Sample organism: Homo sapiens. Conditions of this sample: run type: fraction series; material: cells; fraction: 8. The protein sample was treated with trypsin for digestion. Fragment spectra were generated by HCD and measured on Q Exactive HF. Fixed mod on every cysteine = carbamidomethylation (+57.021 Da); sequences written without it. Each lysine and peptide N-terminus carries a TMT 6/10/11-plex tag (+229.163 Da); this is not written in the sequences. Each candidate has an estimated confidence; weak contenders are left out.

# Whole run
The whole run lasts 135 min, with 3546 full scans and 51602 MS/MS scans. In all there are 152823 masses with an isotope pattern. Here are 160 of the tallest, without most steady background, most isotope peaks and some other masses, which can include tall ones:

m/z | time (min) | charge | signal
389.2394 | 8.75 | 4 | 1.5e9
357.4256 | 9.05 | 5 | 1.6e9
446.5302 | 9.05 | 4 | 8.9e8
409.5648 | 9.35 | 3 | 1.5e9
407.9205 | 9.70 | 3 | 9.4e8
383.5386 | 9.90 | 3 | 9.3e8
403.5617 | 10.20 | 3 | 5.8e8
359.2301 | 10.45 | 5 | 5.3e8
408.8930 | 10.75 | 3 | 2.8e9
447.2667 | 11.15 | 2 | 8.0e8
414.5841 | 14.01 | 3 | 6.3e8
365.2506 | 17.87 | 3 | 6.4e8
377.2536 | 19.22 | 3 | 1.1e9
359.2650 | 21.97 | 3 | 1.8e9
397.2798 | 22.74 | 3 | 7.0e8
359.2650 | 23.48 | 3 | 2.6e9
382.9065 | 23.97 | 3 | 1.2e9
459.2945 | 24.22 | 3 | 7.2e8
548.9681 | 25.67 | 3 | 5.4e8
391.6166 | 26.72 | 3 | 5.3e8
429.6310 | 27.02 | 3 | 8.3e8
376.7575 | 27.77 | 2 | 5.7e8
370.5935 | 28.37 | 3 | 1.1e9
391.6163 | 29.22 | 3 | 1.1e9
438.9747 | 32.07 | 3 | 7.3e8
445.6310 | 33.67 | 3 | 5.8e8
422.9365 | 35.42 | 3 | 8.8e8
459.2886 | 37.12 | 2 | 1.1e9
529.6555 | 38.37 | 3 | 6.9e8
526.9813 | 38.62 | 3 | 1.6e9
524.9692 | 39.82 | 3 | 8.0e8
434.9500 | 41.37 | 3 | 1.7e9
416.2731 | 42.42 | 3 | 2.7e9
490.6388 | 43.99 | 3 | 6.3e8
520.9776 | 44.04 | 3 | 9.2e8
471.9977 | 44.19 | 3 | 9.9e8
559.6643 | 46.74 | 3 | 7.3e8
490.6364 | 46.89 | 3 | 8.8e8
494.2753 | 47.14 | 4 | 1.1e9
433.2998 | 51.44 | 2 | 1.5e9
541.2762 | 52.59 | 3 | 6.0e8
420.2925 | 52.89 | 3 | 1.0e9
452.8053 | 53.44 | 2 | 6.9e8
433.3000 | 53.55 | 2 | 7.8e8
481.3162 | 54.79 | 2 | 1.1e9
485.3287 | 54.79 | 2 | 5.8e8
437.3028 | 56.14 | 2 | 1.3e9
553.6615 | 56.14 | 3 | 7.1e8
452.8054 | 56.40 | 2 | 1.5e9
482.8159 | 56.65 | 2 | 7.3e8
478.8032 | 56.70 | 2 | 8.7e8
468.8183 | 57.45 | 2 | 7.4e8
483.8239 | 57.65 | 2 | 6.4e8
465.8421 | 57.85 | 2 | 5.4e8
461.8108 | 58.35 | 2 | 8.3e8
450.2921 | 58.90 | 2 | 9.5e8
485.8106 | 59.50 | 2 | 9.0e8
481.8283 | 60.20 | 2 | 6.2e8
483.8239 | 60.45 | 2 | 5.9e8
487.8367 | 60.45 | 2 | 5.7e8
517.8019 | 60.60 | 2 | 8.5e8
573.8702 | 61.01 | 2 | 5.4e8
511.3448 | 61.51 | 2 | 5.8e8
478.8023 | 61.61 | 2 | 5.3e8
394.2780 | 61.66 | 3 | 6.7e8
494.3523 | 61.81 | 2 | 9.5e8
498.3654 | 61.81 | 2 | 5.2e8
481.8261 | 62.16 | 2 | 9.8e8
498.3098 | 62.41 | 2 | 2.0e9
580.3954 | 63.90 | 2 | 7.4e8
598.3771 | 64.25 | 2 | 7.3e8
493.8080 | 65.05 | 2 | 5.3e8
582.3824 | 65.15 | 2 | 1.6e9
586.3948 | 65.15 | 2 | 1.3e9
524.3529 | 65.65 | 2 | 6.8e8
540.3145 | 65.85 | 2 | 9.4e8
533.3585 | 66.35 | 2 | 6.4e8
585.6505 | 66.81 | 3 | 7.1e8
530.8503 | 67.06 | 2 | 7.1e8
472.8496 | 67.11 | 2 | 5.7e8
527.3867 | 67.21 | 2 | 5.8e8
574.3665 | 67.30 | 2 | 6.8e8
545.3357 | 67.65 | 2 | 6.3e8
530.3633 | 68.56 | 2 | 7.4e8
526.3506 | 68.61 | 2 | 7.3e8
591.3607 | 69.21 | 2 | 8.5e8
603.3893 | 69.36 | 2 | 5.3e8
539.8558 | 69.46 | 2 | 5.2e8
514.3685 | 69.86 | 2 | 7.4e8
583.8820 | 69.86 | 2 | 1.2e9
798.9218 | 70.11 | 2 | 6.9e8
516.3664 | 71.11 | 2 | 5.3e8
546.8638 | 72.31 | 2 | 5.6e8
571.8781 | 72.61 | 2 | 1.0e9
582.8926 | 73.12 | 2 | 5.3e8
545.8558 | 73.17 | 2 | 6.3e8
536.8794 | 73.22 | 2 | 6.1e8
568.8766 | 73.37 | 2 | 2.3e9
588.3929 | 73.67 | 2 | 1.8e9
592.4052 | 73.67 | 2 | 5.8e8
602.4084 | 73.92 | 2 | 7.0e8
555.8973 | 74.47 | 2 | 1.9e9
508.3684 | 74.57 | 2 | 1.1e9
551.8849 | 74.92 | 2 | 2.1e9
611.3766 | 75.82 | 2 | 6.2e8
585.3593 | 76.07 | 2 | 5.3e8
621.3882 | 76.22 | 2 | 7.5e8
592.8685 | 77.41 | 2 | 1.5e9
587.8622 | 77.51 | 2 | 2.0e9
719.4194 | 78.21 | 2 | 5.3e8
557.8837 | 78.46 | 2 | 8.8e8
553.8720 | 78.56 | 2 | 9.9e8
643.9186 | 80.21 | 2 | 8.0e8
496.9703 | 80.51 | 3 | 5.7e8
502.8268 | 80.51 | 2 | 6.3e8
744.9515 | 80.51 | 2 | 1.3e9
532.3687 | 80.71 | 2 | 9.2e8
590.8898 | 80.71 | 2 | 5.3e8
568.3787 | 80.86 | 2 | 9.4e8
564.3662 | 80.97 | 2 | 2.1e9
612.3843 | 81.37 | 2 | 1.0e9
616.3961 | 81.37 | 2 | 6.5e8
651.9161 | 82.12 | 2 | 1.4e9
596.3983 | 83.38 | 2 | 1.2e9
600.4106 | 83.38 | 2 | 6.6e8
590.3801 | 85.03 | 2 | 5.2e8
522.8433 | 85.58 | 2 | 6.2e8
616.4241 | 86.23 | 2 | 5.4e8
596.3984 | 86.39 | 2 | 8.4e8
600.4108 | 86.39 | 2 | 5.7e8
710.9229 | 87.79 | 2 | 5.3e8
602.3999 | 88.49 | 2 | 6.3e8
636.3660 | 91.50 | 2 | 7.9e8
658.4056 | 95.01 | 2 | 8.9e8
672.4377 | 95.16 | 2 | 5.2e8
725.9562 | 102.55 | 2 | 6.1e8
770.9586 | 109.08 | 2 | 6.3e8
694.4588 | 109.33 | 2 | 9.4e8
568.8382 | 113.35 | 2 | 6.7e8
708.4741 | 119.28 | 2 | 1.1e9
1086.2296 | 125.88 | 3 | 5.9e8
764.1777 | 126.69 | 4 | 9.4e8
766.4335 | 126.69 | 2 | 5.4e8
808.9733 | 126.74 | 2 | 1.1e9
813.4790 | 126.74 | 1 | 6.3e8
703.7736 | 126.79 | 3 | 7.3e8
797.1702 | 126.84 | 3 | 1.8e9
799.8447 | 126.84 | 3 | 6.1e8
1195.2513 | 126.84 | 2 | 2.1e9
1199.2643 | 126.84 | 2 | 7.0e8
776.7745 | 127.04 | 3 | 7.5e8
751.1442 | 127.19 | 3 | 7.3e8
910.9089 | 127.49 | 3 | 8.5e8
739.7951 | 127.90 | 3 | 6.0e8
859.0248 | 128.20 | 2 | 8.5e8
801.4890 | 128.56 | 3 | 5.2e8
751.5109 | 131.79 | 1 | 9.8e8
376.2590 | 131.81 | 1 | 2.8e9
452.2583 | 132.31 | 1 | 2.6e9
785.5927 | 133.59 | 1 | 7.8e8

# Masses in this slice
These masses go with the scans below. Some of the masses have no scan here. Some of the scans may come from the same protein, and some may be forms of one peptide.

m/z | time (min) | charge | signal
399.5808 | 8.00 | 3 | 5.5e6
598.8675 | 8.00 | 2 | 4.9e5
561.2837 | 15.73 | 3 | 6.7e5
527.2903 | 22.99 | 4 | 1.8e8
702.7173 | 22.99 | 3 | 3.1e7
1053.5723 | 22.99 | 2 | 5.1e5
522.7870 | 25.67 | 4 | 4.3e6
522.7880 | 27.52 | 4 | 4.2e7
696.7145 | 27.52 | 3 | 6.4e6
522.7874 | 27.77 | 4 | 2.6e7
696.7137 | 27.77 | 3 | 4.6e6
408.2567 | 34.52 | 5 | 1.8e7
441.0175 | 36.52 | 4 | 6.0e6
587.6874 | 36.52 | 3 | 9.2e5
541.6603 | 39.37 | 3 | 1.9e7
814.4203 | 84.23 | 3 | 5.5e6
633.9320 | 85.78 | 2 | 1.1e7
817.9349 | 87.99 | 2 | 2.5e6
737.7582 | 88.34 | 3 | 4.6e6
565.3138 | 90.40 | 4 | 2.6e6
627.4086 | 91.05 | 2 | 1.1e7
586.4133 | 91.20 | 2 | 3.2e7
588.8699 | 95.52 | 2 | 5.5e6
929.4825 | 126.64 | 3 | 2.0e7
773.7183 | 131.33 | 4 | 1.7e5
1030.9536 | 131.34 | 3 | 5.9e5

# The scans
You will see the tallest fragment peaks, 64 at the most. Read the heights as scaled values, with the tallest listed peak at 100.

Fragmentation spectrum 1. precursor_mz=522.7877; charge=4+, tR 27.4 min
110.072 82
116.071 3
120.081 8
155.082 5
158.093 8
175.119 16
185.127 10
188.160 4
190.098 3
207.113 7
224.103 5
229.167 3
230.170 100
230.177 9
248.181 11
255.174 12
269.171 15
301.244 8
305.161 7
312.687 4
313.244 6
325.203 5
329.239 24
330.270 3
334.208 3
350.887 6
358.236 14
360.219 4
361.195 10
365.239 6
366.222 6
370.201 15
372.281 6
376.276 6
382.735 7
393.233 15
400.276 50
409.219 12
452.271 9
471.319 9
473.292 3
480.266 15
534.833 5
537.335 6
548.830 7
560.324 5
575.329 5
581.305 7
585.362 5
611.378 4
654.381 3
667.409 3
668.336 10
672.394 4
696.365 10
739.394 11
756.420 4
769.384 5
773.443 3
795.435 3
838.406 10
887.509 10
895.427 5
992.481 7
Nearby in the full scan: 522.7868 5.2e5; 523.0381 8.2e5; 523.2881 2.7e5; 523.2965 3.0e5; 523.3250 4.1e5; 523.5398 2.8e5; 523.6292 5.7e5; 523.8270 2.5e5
What each peak is: {"y1": 175.119, "y3": 409.219, "y5": 581.305, "y6": 668.336, "y7": 769.384, "y8": 838.406, "y9": 895.427, "y10": 992.481, "b1": 329.239, "b2": 400.276, "b3": 537.335, "b3++": 269.171, "b4++": 312.687, "b5": 739.394, "b5++": 370.201, "b6++": 548.830, "b6+++": 366.222, "y1-NH3": 158.093, "y2-NH3": 305.161, "b5-H2O++": 361.195, "a1": 301.244, "a2": 372.281, "internal PG": 155.082, "internal PGS(-h2o)": 224.103, "internal DK": 473.292, "internal SDK": 560.324, "imm. H": 110.072, "imm. F": 120.081, "intact tag": 230.170}
Ranked matches:
- VAHSDKPGS(-h2o)TSTASFR (85%)
From: Vesicle-associated membrane protein-associated protein A (VAPA, Q9P0L0)

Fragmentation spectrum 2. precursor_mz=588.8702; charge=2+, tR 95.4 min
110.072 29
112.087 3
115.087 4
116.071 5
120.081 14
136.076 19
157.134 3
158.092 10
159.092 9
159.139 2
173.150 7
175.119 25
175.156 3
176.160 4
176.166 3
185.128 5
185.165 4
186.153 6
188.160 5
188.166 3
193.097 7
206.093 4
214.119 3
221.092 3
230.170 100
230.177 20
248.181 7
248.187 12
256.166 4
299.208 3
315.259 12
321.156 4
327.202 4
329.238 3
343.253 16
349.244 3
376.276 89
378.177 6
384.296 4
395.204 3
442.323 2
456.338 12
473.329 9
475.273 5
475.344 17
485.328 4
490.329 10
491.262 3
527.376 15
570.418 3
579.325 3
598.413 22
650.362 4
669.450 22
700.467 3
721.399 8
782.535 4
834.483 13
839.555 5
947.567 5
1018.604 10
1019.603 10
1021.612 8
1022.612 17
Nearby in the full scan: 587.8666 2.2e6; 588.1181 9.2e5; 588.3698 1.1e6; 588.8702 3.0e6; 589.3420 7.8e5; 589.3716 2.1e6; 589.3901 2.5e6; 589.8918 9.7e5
What each peak is: {"y1": 175.119, "y3": 395.204, "y5": 579.325, "y6": 650.362, "y7": 721.399, "y8": 834.483, "b1": 343.253, "b2": 456.338, "b3": 527.376, "b4": 598.413, "b5": 669.450, "b6": 782.535, "b7": 839.555, "y1-NH3": 158.092, "y2-NH3": 321.156, "y3-NH3": 378.177, "y4-NH3": 491.262, "a1": 315.259, "a4": 570.418, "internal AAA": 214.119, "internal LAA": 256.166, "internal LAAA": 327.202, "imm. R-NH3": 112.087, "imm. Y": 136.076, "intact tag": 230.170}
Ranked matches:
- LLAAALGYR (99%)
From: DIS3-like exonuclease 2 (DIS3L2, Q8IYB7)

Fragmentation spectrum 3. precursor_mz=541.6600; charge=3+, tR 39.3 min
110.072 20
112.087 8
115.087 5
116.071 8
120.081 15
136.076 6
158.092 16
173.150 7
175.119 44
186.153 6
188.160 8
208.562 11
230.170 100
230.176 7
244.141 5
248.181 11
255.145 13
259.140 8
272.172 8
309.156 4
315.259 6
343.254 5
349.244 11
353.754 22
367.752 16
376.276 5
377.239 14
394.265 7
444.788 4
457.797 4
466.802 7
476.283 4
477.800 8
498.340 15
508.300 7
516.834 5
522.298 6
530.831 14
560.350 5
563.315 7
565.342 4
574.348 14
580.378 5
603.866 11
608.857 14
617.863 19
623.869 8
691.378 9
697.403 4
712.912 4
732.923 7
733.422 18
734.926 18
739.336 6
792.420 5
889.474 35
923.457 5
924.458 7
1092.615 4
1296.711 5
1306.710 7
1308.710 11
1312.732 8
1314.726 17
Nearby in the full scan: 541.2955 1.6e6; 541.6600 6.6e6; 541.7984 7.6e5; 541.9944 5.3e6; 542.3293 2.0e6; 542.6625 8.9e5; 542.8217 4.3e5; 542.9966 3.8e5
What each peak is: {"y1": 175.119, "y4": 476.283, "y5": 563.315, "y6": 691.378, "y7": 792.420, "y8": 889.474, "y9++": 623.869, "b1": 377.239, "b2++": 367.752, "b4++": 466.802, "b5++": 530.831, "b6++": 574.348, "b7++": 617.863, "y1-NH3": 158.092, "y2-NH3": 259.140, "b4-H2O++": 457.797, "b6-H2O++": 565.342, "b7-H2O++": 608.857, "a1": 349.244, "imm. R-NH3": 112.087, "imm. F": 120.081, "intact tag": 230.170}
Ranked matches:
- FKPTQSSLTR (99%)
From: Zinc finger protein 638 (ZNF638, Q14966)

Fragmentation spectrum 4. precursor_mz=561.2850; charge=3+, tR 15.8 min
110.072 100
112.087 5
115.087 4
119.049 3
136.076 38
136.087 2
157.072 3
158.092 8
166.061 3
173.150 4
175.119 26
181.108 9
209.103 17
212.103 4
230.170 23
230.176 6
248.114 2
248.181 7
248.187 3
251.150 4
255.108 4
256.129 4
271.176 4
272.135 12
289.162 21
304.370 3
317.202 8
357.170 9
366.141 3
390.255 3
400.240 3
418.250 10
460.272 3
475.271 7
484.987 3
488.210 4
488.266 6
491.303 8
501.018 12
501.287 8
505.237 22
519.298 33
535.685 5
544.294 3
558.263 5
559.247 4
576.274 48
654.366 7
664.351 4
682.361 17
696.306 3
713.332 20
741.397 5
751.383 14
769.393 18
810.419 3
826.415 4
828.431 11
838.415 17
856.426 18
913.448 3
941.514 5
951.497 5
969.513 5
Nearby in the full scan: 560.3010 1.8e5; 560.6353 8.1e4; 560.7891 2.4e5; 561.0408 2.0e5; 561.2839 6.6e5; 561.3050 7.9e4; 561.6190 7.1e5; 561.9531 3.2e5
What each peak is: {"y1": 175.119, "y2": 289.162, "y4": 505.237, "y5": 576.274, "y6": 713.332, "y6++": 357.170, "y7": 826.415, "y8": 913.448, "b1": 317.202, "b2": 418.250, "b3": 519.298, "b4": 682.361, "b5": 769.393, "b6": 856.426, "b7": 969.513, "y1-NH3": 158.092, "y2-NH3": 272.135, "y4-NH3": 488.210, "y5-H2O": 558.263, "y5-NH3": 559.247, "y6-NH3": 696.306, "b2-H2O": 400.240, "b3-H2O": 501.287, "b4-H2O": 664.351, "b5-H2O": 751.383, "b6-H2O": 838.415, "b7-H2O": 951.497, "a2": 390.255, "a3": 491.303, "a4": 654.366, "a5": 741.397, "a6": 828.431, "a7": 941.514, "internal HA-CO": 181.108, "internal HA": 209.103, "internal LH": 251.150, "imm. H": 110.072, "imm. R-NH3": 112.087, "imm. Y": 136.076, "intact tag": 230.170}
Ranked matches:
- STTYSSLHASENR (99%)
From: Abnormal spindle-like microcephaly-associated protein (ASPM, Q8IZT6)

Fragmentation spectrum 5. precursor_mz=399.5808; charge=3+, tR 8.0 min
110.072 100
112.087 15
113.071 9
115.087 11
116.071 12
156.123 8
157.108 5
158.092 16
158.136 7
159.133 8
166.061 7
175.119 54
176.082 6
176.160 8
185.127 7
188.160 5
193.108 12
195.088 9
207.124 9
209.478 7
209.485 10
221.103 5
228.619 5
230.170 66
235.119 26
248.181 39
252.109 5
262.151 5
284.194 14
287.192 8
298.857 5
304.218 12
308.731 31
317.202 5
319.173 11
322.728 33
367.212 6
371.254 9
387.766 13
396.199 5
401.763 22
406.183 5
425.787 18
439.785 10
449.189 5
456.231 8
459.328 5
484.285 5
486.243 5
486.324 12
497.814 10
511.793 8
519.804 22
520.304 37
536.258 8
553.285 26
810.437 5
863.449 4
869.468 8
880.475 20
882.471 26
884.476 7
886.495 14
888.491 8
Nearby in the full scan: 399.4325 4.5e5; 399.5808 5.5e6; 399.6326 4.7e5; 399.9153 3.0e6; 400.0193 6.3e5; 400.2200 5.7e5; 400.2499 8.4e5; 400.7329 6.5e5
What each peak is: {"y1": 175.119, "y2": 262.151, "y3": 319.173, "y4": 456.231, "y4++": 228.619, "y5": 553.285, "b1": 287.192, "b2++": 322.728, "b3++": 371.254, "b4++": 439.785, "y1-H2O": 157.108, "y1-NH3": 158.092, "y5-NH3": 536.258, "imm. H": 110.072, "imm. R-NH3": 112.087, "intact tag": 230.170}
Ranked matches:
- GKPHGSR (99%)
From: Zinc finger protein 638 (ZNF638, Q14966)

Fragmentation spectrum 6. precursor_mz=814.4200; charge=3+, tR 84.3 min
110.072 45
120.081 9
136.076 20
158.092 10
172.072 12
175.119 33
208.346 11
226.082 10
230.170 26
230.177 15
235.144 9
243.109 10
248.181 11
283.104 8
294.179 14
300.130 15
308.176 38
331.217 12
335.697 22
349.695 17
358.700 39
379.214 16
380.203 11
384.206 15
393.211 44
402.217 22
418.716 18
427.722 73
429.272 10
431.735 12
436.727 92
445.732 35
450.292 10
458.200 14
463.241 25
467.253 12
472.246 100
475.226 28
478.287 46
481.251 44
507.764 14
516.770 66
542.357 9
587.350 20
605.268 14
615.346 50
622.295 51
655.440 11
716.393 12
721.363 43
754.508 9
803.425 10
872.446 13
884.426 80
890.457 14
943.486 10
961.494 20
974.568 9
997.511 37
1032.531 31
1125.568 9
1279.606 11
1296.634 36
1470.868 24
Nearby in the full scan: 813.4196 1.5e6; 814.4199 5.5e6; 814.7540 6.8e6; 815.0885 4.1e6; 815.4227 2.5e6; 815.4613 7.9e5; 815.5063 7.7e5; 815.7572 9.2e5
What each peak is: {"y1": 175.119, "y5": 475.226, "y6": 622.295, "y7": 721.363, "y8": 884.426, "y9": 997.511, "y10": 1125.568, "y12": 1296.634, "b1": 331.217, "b2": 478.287, "b3": 615.346, "b3++": 308.176, "b4": 716.393, "b4++": 358.700, "b5": 803.425, "b5++": 402.217, "b6": 890.457, "b6++": 445.732, "b7": 961.494, "b7++": 481.251, "b8": 1032.531, "b8++": 516.770, "y1-NH3": 158.092, "y5-NH3": 458.200, "y6-NH3": 605.268, "y12-NH3": 1279.606, "b4-H2O++": 349.695, "b5-H2O++": 393.211, "b6-H2O": 872.446, "b6-H2O++": 436.727, "b7-H2O": 943.486, "b7-H2O++": 472.246, "b8-H2O++": 507.764, "a2": 450.292, "a3": 587.350, "internal GN": 172.072, "internal NQ": 243.109, "internal GNQ": 300.130, "imm. H": 110.072, "imm. F": 120.081, "imm. Y": 136.076, "intact tag": 230.170}
Ranked matches:
- TFHTSSAAIGNQLYVFGGGER (99%)
From: Rab9 effector protein with kelch motifs (RABEPK, Q7Z6M1)

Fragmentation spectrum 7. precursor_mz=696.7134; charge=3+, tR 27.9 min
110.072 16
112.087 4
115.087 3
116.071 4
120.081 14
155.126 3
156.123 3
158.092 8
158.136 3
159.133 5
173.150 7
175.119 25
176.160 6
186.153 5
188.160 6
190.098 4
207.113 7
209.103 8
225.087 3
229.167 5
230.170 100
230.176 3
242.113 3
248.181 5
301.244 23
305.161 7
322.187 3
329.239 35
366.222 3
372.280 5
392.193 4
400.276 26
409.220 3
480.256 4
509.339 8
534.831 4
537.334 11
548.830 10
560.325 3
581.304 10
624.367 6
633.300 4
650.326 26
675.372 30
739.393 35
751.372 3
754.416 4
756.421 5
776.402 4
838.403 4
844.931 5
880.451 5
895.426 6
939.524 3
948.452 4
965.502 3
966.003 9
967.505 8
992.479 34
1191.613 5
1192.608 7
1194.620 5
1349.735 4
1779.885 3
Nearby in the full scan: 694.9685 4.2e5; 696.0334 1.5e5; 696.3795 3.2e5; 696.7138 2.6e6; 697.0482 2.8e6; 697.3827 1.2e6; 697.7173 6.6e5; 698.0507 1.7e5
The same neutral mass as scan 1, at another charge and at about the same time. A modification may sit on another residue here, which would move the fragments between the two sites. Recurring here: that scan's b5, b6++, y1, y3, y5, y8, y9 and y10.
What each peak is: {"y1": 175.119, "y2": 322.187, "y3": 409.220, "y4": 480.256, "y5": 581.304, "y6": 650.326, "y7": 751.372, "y8": 838.403, "y9": 895.426, "y10": 992.479, "y11": 1349.735, "y11++": 675.372, "y13++": 776.402, "y14++": 844.931, "y15++": 880.451, "b1": 329.239, "b2": 400.276, "b3": 537.334, "b4": 624.367, "b5": 739.393, "b6++": 548.830, "b11++": 754.416, "y1-NH3": 158.092, "y2-NH3": 305.161, "y3-NH3": 392.193, "y6-NH3": 633.300, "a1": 301.244, "a2": 372.280, "a3": 509.339, "internal AH": 209.103, "internal PGS": 242.113, "internal SDK": 560.325, "imm. H": 110.072, "imm. R-NH3": 112.087, "imm. F": 120.081, "intact tag": 230.170}
Ranked matches:
- VAHSDKPGSTS(-h2o)TASFR (90%)
From: Vesicle-associated membrane protein-associated protein A (VAPA, Q9P0L0)

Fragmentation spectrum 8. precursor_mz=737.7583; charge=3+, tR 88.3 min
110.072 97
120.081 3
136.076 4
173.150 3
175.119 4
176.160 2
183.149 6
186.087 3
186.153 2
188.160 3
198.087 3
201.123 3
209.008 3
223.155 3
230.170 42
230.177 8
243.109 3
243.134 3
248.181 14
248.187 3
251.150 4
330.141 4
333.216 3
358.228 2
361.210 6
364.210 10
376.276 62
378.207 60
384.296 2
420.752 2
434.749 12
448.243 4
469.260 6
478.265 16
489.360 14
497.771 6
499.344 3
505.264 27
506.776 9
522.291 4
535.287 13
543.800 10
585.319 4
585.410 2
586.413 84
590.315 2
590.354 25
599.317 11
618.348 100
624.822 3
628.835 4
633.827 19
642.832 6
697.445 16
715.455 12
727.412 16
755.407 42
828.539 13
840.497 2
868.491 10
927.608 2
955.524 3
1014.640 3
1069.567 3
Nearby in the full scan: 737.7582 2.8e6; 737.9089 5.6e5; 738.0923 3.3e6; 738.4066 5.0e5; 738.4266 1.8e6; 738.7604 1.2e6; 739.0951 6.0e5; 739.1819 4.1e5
What each peak is: {"y1": 376.276, "y2": 489.360, "y3": 586.413, "y4": 715.455, "y4++": 358.228, "y5": 828.539, "y6": 927.608, "y7": 1014.640, "b1": 361.210, "b2": 448.243, "b3": 505.264, "b4": 618.348, "b5": 755.407, "b5++": 378.207, "b6": 868.491, "b6++": 434.749, "b7": 955.524, "b7++": 478.265, "b8++": 506.776, "b9": 1069.567, "b9++": 535.287, "b10++": 599.317, "b11++": 642.832, "y4-H2O": 697.445, "b7-H2O++": 469.260, "b8-H2O++": 497.771, "b10-H2O++": 590.315, "b11-H2O++": 633.827, "a1": 333.216, "a4": 590.354, "a5": 727.412, "a6": 840.497, "internal GQ": 186.087, "internal IS": 201.123, "internal LH-CO": 223.155, "internal GGQ": 243.109, "internal LE": 243.134, "internal LH": 251.150, "internal SGGQ": 330.141, "imm. H": 110.072, "intact tag": 230.170}
Ranked matches:
- MSGLHISGGQSVLEPIK (99%)
From: Zinc finger protein 638 (ZNF638, Q14966)

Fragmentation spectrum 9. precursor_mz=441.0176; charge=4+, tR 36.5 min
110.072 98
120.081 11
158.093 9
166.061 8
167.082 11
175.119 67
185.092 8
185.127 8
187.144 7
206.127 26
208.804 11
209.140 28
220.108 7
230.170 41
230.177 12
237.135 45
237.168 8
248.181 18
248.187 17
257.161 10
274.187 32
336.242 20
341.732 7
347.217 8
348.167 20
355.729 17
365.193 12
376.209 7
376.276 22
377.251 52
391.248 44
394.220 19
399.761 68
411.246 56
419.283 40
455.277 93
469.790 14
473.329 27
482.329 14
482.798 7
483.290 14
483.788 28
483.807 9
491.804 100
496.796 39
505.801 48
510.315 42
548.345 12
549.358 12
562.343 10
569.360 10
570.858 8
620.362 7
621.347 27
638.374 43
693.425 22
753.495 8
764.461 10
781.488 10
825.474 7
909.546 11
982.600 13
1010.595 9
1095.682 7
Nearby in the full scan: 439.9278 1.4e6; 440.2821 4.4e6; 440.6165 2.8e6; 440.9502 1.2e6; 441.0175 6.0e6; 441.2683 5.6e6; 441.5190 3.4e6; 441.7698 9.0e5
What each peak is: {"y1": 175.119, "y2": 274.187, "y3": 411.246, "y3++": 206.127, "y4": 510.315, "y5": 638.374, "b5++": 355.729, "b6": 781.488, "b6++": 391.248, "b7": 909.546, "b7++": 455.277, "b8": 1010.595, "b8++": 505.801, "b9++": 562.343, "y1-NH3": 158.093, "y2-NH3": 257.161, "y3-NH3": 394.220, "y5-NH3": 621.347, "b2-NH3": 482.329, "b5-NH3": 693.425, "b5-NH3++": 347.217, "b6-NH3": 764.461, "b8-H2O++": 496.796, "a6": 753.495, "a8": 982.600, "internal VH-CO": 209.140, "internal VH": 237.135, "internal QVH": 365.193, "imm. H": 110.072, "intact tag": 230.170}
Ranked matches:
- LRPGGAQTLQVHVR (99%)
From: Integrin beta-6 (ITGB6, P18564)

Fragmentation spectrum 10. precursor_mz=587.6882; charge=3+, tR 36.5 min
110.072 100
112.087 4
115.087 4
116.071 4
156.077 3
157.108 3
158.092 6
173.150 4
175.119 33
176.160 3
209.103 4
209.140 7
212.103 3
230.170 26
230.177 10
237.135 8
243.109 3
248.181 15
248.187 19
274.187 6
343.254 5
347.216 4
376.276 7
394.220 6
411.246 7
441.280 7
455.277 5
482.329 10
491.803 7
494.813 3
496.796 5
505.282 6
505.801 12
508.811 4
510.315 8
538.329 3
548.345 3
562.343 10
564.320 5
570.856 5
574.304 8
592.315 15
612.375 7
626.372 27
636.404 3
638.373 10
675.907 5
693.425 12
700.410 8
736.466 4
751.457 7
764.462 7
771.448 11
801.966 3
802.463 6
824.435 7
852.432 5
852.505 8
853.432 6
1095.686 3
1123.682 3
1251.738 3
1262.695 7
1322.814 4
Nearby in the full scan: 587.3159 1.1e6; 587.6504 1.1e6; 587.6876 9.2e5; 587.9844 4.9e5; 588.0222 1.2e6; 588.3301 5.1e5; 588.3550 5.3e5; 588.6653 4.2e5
Same neutral mass as scan 9, at another charge and at about the same time. Recurring here: scan 9's b7++, b8++, b9++, y1, y2, y3, y4 and y5.
What each peak is: {"y1": 175.119, "y2": 274.187, "y3": 411.246, "y4": 510.315, "y5": 638.373, "y6": 751.457, "y7": 852.505, "y12": 1262.695, "b1": 343.254, "b7++": 455.277, "b8++": 505.801, "b9": 1123.682, "b9++": 562.343, "b10": 1251.738, "b10++": 626.372, "b11++": 675.907, "y1-H2O": 157.108, "y1-NH3": 158.092, "y3-NH3": 394.220, "b2-NH3": 482.329, "b4-NH3": 636.404, "b5-NH3": 693.425, "b5-NH3++": 347.216, "b6-NH3": 764.462, "b8-H2O++": 496.796, "a9": 1095.686, "internal VH-CO": 209.140, "internal PGG": 212.103, "internal VH": 237.135, "imm. H": 110.072, "imm. R-NH3": 112.087, "intact tag": 230.170}
Ranked matches:
- LRPGGAQTLQVHVR (99%)
From: Integrin beta-6 (ITGB6, P18564)
Probably co-isolated: STSSPYHAGNLLQR [z=3] - b3 505.282, b4 592.315, y6 700.410, y7 771.448, b6 852.432

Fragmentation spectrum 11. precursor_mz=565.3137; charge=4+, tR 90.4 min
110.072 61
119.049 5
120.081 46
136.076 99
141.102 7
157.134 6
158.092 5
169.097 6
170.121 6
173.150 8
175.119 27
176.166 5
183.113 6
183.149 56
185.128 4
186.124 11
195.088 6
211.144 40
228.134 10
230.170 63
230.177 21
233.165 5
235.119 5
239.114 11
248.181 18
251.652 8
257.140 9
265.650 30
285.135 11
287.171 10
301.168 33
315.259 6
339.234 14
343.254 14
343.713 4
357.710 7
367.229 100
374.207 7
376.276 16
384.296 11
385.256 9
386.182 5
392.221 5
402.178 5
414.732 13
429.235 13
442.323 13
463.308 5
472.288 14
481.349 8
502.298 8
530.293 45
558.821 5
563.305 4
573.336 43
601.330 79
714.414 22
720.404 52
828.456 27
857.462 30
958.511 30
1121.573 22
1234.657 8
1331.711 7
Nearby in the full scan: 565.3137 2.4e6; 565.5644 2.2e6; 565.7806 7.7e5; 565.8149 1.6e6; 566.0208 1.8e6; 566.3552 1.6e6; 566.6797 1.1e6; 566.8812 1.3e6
What each peak is: {"y1": 175.119, "y3": 385.256, "y4": 472.288, "y5": 573.336, "y5++": 287.171, "y6": 720.404, "y7": 857.462, "y7++": 429.235, "y8": 958.511, "y9": 1121.573, "y10": 1234.657, "y11": 1331.711, "b1": 367.229, "b2": 530.293, "b2++": 265.650, "b3": 601.330, "b3++": 301.168, "b4": 714.414, "b4++": 357.710, "b5": 828.456, "b5++": 414.732, "y1-NH3": 158.092, "y4-NH3++": 228.134, "a1": 339.234, "a2": 502.298, "internal AL-CO": 157.134, "internal PL-CO": 183.149, "internal AL": 185.128, "internal PL": 211.144, "internal TH": 239.114, "internal HF-CO": 257.140, "internal HF": 285.135, "internal PLY": 374.207, "internal THF": 386.182, "internal YTH": 402.178, "imm. H": 110.072, "imm. F": 120.081, "imm. Y": 136.076, "intact tag": 230.170}
Ranked matches:
- HYALNVPLYTHFTSPIR (99%)
From: DIS3-like exonuclease 2 (DIS3L2, Q8IYB7)

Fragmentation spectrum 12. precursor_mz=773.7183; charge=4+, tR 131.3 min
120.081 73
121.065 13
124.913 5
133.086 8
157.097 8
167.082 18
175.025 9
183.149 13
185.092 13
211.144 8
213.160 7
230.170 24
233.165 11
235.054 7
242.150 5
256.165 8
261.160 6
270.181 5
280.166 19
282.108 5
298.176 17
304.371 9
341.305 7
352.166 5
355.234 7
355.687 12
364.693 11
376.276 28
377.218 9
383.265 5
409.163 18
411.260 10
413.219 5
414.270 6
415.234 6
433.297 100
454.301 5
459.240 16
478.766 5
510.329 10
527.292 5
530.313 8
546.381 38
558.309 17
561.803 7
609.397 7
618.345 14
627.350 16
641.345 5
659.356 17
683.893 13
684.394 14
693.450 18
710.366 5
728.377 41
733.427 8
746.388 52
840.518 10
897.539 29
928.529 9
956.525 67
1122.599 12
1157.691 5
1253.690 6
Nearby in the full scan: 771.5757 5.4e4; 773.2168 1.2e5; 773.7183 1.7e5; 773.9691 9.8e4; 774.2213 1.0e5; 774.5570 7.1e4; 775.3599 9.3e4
What each peak is: {"y1": 376.276, "y2": 433.297, "y3": 546.381, "y4": 693.450, "y5": 840.518, "y6": 897.539, "y8": 1157.691, "b2": 459.240, "b3": 558.309, "b4": 659.356, "b5": 746.388, "b7": 956.525, "b10": 1253.690, "b4-H2O": 641.345, "b5-H2O": 728.377, "b9-H2O": 1122.599, "a3": 530.313, "a7": 928.529, "internal SP-CO": 157.097, "internal SP-H2O": 167.082, "internal PL-CO": 183.149, "internal SP": 185.092, "internal PL": 211.144, "internal LV": 213.160, "internal IF-CO": 233.165, "internal IAA": 256.165, "internal IF": 261.160, "internal SPL-H2O": 280.166, "internal SPL": 298.176, "internal GFF": 352.166, "internal VIAA": 355.234, "internal VVIA": 383.265, "internal LPSL": 411.260, "internal PSLLV": 510.329, "internal PSLLVV": 609.397, "imm. F": 120.081, "intact tag": 230.170}
Ranked matches:
- DNVTSPLPSLLVVIAAIFIGFFLGK isolated at M+2 (99%)
From: Vesicle-associated membrane protein-associated protein A (VAPA, Q9P0L0)

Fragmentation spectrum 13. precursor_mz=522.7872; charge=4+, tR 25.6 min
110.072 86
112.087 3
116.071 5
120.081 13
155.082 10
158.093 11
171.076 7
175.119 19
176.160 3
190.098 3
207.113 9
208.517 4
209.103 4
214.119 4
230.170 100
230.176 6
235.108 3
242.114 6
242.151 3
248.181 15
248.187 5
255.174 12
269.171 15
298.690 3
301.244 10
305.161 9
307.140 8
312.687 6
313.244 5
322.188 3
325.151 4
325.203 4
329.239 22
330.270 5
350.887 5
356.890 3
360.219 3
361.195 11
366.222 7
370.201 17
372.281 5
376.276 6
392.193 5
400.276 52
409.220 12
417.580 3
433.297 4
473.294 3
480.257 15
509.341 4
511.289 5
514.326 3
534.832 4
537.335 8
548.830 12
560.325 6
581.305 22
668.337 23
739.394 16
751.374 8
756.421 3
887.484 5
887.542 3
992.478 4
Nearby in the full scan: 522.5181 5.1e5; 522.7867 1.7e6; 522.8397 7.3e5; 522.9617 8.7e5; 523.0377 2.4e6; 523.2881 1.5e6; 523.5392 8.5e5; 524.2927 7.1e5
The same neutral mass as scan 7, in a different charge state, but 2 min earlier. A modification may sit on another residue here, which would move the fragments between the two sites. Shared peaks include that scan's b6++, y1, y2, y3, y4, y5, y7 and y10.
What each peak is: {"y1": 175.119, "y2": 322.188, "y3": 409.220, "y4": 480.257, "y5": 581.305, "y6": 668.337, "y7": 751.374, "y10": 992.478, "b1": 329.239, "b2": 400.276, "b3": 537.335, "b3++": 269.171, "b4++": 312.687, "b5": 739.394, "b5++": 370.201, "b6++": 548.830, "b6+++": 366.222, "b8+++": 417.580, "y1-NH3": 158.093, "y2-NH3": 305.161, "y3-NH3": 392.193, "b5-H2O++": 361.195, "a1": 301.244, "a2": 372.281, "a3": 509.341, "internal PG": 155.082, "internal ST(-h2o)": 171.076, "internal SF-CO": 207.113, "internal AH": 209.103, "internal SF": 235.108, "internal PGS": 242.114, "internal PGST(-h2o)": 325.151, "internal DK": 473.294, "internal SDK": 560.325, "imm. H": 110.072, "imm. R-NH3": 112.087, "imm. F": 120.081, "intact tag": 230.170}
Ranked matches:
- VAHSDKPGST(-h2o)STASFR (55%)
- VAHSDKPGS(-h2o)TSTASFR (30%)
From: Vesicle-associated membrane protein-associated protein A (VAPA, Q9P0L0)

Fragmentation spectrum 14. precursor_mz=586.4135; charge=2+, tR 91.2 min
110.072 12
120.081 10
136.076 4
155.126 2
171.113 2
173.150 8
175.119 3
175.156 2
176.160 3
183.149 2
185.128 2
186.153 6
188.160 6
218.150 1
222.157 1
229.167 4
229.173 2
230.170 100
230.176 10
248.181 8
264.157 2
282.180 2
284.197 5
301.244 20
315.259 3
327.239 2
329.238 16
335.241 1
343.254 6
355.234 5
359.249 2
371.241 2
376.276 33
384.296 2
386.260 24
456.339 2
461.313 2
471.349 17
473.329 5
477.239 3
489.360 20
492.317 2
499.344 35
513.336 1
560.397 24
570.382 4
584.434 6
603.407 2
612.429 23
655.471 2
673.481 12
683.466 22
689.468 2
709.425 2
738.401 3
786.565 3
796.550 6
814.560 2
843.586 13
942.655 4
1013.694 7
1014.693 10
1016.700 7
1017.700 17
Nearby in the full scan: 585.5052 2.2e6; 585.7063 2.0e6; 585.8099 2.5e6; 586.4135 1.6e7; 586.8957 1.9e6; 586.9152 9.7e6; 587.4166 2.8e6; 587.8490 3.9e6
What each peak is: {"y1": 376.276, "y2": 489.360, "y3": 560.397, "y4": 673.481, "y5": 786.565, "y6": 843.586, "b1": 329.238, "b2": 386.260, "b3": 499.344, "b4": 612.429, "b5": 683.466, "b6": 796.550, "y1-NH3": 359.249, "y4-H2O": 655.471, "a1": 301.244, "a3": 471.349, "a4": 584.434, "internal GL": 171.113, "internal IA": 185.128, "internal GLI": 284.197, "internal GLIA": 355.234, "intact tag": 230.170}
Ranked matches:
- VGLIALK (99%)
From: Large ribosomal subunit protein uL3m (MRPL3, P09001)

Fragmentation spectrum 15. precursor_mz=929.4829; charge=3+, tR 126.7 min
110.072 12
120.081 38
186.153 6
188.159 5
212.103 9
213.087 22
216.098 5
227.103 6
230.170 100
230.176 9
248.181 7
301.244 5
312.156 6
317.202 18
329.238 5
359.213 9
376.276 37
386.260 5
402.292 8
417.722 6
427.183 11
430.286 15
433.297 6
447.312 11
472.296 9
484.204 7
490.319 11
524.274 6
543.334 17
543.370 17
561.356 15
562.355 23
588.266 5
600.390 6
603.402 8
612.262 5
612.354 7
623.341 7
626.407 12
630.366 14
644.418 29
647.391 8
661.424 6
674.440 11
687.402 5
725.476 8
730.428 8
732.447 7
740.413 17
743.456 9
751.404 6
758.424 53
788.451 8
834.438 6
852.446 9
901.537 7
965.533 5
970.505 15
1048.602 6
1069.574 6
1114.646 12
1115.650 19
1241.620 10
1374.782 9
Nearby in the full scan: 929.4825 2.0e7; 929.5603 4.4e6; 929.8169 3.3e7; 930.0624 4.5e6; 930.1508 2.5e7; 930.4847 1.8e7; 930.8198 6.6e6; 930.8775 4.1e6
What each peak is: {"y1": 376.276, "y2": 562.355, "y3": 661.424, "b2": 524.274, "b3": 623.341, "b4": 751.404, "b5": 852.446, "b6": 965.533, "b4-CH4SO": 687.402, "b5-CH4SO": 788.451, "b5-H2O": 834.438, "b6-CH4SO": 901.537, "b7-CH4SO": 1048.602, "imm. F": 120.081, "intact tag": 230.170}
Ranked matches:
- FM(ox)VQTIFAPPNTSDMEAVWK (90%)
From: Vesicle-associated membrane protein-associated protein A (VAPA, Q9P0L0)

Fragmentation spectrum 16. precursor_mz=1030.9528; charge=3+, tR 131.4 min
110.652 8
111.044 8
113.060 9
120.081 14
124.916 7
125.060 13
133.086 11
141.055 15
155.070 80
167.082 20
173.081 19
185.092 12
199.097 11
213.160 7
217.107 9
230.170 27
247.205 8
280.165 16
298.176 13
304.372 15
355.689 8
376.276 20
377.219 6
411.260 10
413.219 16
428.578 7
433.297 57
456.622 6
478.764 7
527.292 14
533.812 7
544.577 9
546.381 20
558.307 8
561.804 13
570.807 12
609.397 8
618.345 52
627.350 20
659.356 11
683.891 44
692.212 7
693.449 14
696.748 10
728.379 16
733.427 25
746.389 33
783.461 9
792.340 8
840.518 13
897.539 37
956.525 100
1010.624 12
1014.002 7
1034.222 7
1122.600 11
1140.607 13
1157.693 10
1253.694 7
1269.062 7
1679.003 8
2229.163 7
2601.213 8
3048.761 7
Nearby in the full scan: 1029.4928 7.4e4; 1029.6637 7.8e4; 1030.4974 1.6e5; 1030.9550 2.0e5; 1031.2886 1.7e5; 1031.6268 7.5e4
What each peak is: {"y1": 376.276, "y2": 433.297, "y3": 546.381, "y4": 693.449, "y5": 840.518, "y6": 897.539, "y7": 1010.624, "y8": 1157.693, "b3": 558.307, "b4": 659.356, "b5": 746.389, "b7": 956.525, "b9": 1140.607, "b10": 1253.694, "b5-H2O": 728.379, "b9-H2O": 1122.600, "internal SPL-H2O": 280.165, "internal SPL": 298.176, "internal LPSL": 411.260, "internal PSLLVV": 609.397, "imm. F": 120.081, "intact tag": 230.170}
Ranked matches:
- DNVTSPLPSLLVVIAAIFIGFFLGK isolated at M+1 (99%)
From: Vesicle-associated membrane protein-associated protein A (VAPA, Q9P0L0)

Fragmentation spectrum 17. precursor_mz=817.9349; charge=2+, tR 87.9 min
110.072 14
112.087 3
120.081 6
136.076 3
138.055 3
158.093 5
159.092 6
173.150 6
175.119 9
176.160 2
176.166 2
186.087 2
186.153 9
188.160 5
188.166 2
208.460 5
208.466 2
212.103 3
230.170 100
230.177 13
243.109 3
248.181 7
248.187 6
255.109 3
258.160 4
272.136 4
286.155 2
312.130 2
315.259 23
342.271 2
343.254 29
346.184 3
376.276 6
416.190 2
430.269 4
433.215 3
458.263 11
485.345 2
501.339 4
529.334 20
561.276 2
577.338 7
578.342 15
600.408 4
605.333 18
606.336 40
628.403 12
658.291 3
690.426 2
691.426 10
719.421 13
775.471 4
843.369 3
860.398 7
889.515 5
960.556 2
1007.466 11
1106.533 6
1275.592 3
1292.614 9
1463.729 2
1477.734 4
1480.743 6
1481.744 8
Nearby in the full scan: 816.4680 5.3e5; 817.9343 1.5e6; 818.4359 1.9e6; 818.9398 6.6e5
What each peak is: {"y1": 175.119, "y3": 346.184, "y4": 433.215, "y5": 561.276, "y9": 860.398, "y10": 1007.466, "y11": 1106.533, "y12": 1292.614, "b1": 343.254, "b2": 529.334, "b3": 628.403, "b4": 775.471, "b6": 889.515, "b7": 960.556, "y1-NH3": 158.093, "y2-NH3": 272.136, "y4-NH3": 416.190, "y6-NH3": 658.291, "y9-NH3": 843.369, "y12-NH3": 1275.592, "a1": 315.259, "a2": 501.339, "a3": 600.408, "internal GGA": 186.087, "internal GAN": 243.109, "imm. R-NH3": 112.087, "imm. F": 120.081, "imm. W": 159.092, "intact tag": 230.170}
Ranked matches:
- IWVFGGANQSGNR (99%)
From: Rab9 effector protein with kelch motifs (RABEPK, Q7Z6M1)

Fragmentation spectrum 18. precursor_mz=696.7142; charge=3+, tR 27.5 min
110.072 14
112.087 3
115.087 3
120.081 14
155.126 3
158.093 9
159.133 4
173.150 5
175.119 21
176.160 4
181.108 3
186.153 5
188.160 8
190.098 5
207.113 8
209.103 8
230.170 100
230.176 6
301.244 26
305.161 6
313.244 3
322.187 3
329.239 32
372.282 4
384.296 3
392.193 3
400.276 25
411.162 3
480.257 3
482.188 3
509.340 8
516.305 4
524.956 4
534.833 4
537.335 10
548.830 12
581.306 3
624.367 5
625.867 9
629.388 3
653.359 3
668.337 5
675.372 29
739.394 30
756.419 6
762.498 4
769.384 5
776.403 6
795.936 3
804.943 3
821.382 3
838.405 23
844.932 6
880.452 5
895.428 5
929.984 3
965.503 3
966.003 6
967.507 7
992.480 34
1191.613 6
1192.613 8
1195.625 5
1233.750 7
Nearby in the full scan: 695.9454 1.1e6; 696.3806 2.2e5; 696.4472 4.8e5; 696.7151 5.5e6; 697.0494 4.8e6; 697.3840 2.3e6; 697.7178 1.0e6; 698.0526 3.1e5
Same neutral mass as scan 1, at another charge and at about the same time. The peaks in common include that scan's b6++, y1, y5, y6, y7, y8, y9 and y10.
What each peak is: {"y1": 175.119, "y2": 322.187, "y4": 480.257, "y5": 581.306, "y6": 668.337, "y7": 769.384, "y8": 838.405, "y9": 895.428, "y10": 992.480, "y11++": 675.372, "y13++": 776.403, "y14++": 844.932, "y15++": 880.452, "b1": 329.239, "b2": 400.276, "b3": 537.335, "b4": 624.367, "b5": 739.394, "b6++": 548.830, "b8++": 625.867, "b12++": 804.943, "y1-NH3": 158.093, "y2-NH3": 305.161, "y3-NH3": 392.193, "y8-NH3": 821.382, "b12-H2O++": 795.936, "a1": 301.244, "a2": 372.282, "a3": 509.340, "internal AH-CO": 181.108, "internal AH": 209.103, "internal AHSD": 411.162, "imm. H": 110.072, "imm. R-NH3": 112.087, "imm. F": 120.081, "intact tag": 230.170}
Ranked matches:
- VAHSDKPGS(-h2o)TSTASFR (90%)
From: Vesicle-associated membrane protein-associated protein A (VAPA, Q9P0L0)

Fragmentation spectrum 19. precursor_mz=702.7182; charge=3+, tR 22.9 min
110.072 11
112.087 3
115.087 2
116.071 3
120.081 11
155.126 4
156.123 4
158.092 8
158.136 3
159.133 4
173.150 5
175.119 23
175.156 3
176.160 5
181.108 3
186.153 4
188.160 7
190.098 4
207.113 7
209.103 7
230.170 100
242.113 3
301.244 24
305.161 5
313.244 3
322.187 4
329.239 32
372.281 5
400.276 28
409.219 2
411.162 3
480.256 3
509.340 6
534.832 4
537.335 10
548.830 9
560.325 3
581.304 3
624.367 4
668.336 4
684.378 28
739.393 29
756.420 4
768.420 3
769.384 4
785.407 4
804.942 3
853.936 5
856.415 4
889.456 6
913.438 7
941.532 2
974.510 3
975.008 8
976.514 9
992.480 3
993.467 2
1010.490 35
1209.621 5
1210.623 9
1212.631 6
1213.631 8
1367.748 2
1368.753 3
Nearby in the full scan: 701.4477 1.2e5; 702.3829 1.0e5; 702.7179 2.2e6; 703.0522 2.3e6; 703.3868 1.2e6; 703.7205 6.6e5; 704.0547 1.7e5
Relative to scan 1, this peptide measures about 18.01 Da heavier. The peaks in common include that scan's b3, b5, b6++, y1, y3, y5, y6 and y7. Shifted by that mass: scan 1's y8 to 856.415, y9 to 913.438, y10 to 1010.490.
What each peak is: {"y1": 175.119, "y2": 322.187, "y3": 409.219, "y4": 480.256, "y5": 581.304, "y6": 668.336, "y7": 769.384, "y8": 856.415, "y9": 913.438, "y10": 1010.490, "y11": 1367.748, "y11++": 684.378, "y13++": 785.407, "y14++": 853.936, "y15++": 889.456, "b1": 329.239, "b2": 400.276, "b3": 537.335, "b4": 624.367, "b5": 739.393, "b6++": 548.830, "y1-NH3": 158.092, "y2-NH3": 305.161, "y10-H2O": 992.480, "y10-NH3": 993.467, "b12-H2O++": 804.942, "a1": 301.244, "a2": 372.281, "a3": 509.340, "internal AH-CO": 181.108, "internal AH": 209.103, "internal PGS": 242.113, "internal AHSD": 411.162, "internal SDK": 560.325, "imm. H": 110.072, "imm. R-NH3": 112.087, "imm. F": 120.081, "intact tag": 230.170, "y11 isotope": 1368.753}
Ranked matches:
- VAHSDKPGSTSTASFR (99%)
From: Vesicle-associated membrane protein-associated protein A (VAPA, Q9P0L0)

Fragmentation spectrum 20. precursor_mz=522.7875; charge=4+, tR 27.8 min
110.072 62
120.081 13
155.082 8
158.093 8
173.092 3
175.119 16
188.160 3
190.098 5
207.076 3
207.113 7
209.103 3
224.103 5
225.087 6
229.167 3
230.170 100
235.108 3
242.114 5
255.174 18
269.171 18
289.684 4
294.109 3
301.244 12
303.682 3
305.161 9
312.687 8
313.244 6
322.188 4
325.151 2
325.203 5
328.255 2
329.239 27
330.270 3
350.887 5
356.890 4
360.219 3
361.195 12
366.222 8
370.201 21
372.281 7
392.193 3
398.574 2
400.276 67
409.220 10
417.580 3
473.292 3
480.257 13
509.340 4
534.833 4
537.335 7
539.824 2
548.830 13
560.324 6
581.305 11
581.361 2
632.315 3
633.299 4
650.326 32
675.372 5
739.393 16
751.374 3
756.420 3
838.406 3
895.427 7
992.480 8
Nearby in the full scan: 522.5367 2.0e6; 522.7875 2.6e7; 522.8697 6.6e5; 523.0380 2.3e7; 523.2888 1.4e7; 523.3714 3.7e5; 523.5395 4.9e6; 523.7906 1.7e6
The same neutral mass as scan 18, in a different charge state and at about the same time. A modification may sit on another residue here, which would move the fragments between the two sites. Shared peaks include scan 18's y1, y2, y4, y5, y8, y9, y10 and y11++.
What each peak is: {"y1": 175.119, "y2": 322.188, "y3": 409.220, "y4": 480.257, "y5": 581.305, "y6": 650.326, "y7": 751.374, "y8": 838.406, "y9": 895.427, "y10": 992.480, "y11++": 675.372, "b1": 329.239, "b2": 400.276, "b3": 537.335, "b3++": 269.171, "b4++": 312.687, "b5": 739.393, "b5++": 370.201, "b6++": 548.830, "b6+++": 366.222, "b7+++": 398.574, "b8+++": 417.580, "y1-NH3": 158.093, "y2-NH3": 305.161, "y3-NH3": 392.193, "y6-H2O": 632.315, "y6-NH3": 633.299, "b4-H2O++": 303.682, "b5-H2O++": 361.195, "b6-H2O++": 539.824, "a1": 301.244, "a2": 372.281, "a3": 509.340, "internal PG": 155.082, "internal TA": 173.092, "internal SF-CO": 207.113, "internal AH": 209.103, "internal PGS-H2O": 224.103, "internal SF": 235.108, "internal PGS": 242.114, "internal DK": 473.292, "internal SDK": 560.324, "imm. H": 110.072, "imm. F": 120.081, "intact tag": 230.170}
Ranked matches:
- VAHSDKPGSTS(-h2o)TASFR (90%)
From: Vesicle-associated membrane protein-associated protein A (VAPA, Q9P0L0)

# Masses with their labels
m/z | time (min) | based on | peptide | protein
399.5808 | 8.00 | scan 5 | GKPHGSR | ZNF638
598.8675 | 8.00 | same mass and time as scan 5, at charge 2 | GKPHGSR | ZNF638
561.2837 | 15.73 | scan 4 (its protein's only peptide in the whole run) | STTYSSLHASENR | ASPM (rests on one peptide)
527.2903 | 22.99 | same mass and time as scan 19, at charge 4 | VAHSDKPGSTSTASFR | VAPA
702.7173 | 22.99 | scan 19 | VAHSDKPGSTSTASFR | VAPA
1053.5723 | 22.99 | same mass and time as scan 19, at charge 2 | VAHSDKPGSTSTASFR | VAPA
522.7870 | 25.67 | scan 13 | VAHSDKPGST(-h2o)STASFR (site uncertain) | VAPA
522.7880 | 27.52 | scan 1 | VAHSDKPGS(-h2o)TSTASFR | VAPA
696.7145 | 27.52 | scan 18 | VAHSDKPGS(-h2o)TSTASFR | VAPA
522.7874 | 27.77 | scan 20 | VAHSDKPGSTS(-h2o)TASFR | VAPA
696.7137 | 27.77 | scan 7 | VAHSDKPGSTS(-h2o)TASFR | VAPA
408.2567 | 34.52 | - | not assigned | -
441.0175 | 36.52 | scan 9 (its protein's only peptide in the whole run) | LRPGGAQTLQVHVR | ITGB6 (rests on one peptide)
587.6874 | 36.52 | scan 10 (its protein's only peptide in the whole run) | LRPGGAQTLQVHVR | ITGB6 (rests on one peptide)
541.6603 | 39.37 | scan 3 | FKPTQSSLTR | ZNF638
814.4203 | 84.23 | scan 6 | TFHTSSAAIGNQLYVFGGGER | RABEPK
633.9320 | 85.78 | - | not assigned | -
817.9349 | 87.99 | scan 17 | IWVFGGANQSGNR | RABEPK
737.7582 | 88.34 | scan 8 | MSGLHISGGQSVLEPIK | ZNF638
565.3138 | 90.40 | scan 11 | HYALNVPLYTHFTSPIR | DIS3L2
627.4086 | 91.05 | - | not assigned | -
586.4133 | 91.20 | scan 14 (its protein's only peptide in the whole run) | VGLIALK | MRPL3 (rests on one peptide)
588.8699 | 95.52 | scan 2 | LLAAALGYR | DIS3L2
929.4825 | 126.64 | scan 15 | FM(ox)VQTIFAPPNTSDMEAVWK | VAPA
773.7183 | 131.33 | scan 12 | DNVTSPLPSLLVVIAAIFIGFFLGK isolated at M+2 | VAPA
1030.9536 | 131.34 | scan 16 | DNVTSPLPSLLVVIAAIFIGFFLGK isolated at M+1 | VAPA

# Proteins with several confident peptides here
- Scans 1, 7, 12, 13, 15, 16, 18, 19 and 20: 3 peptides of Vesicle-associated membrane protein-associated protein A (VAPA, Q9P0L0). These scans cover residues 95-114 and 206-246 of its 249 residues.
- Scans 2 and 11: 2 peptides of DIS3-like exonuclease 2 (DIS3L2, Q8IYB7). These scans cover residues 688-704 and 714-722 of its 885 residues.
- Scans 3, 5 and 8: 3 peptides of Zinc finger protein 638 (ZNF638, Q14966). These scans cover residues 97-103, 293-309 and 1456-1465 of its 1978 residues.
- Scans 6 and 17: 2 peptides of Rab9 effector protein with kelch motifs (RABEPK, Q7Z6M1). These scans cover residues 101-113 and 140-160 of its 372 residues.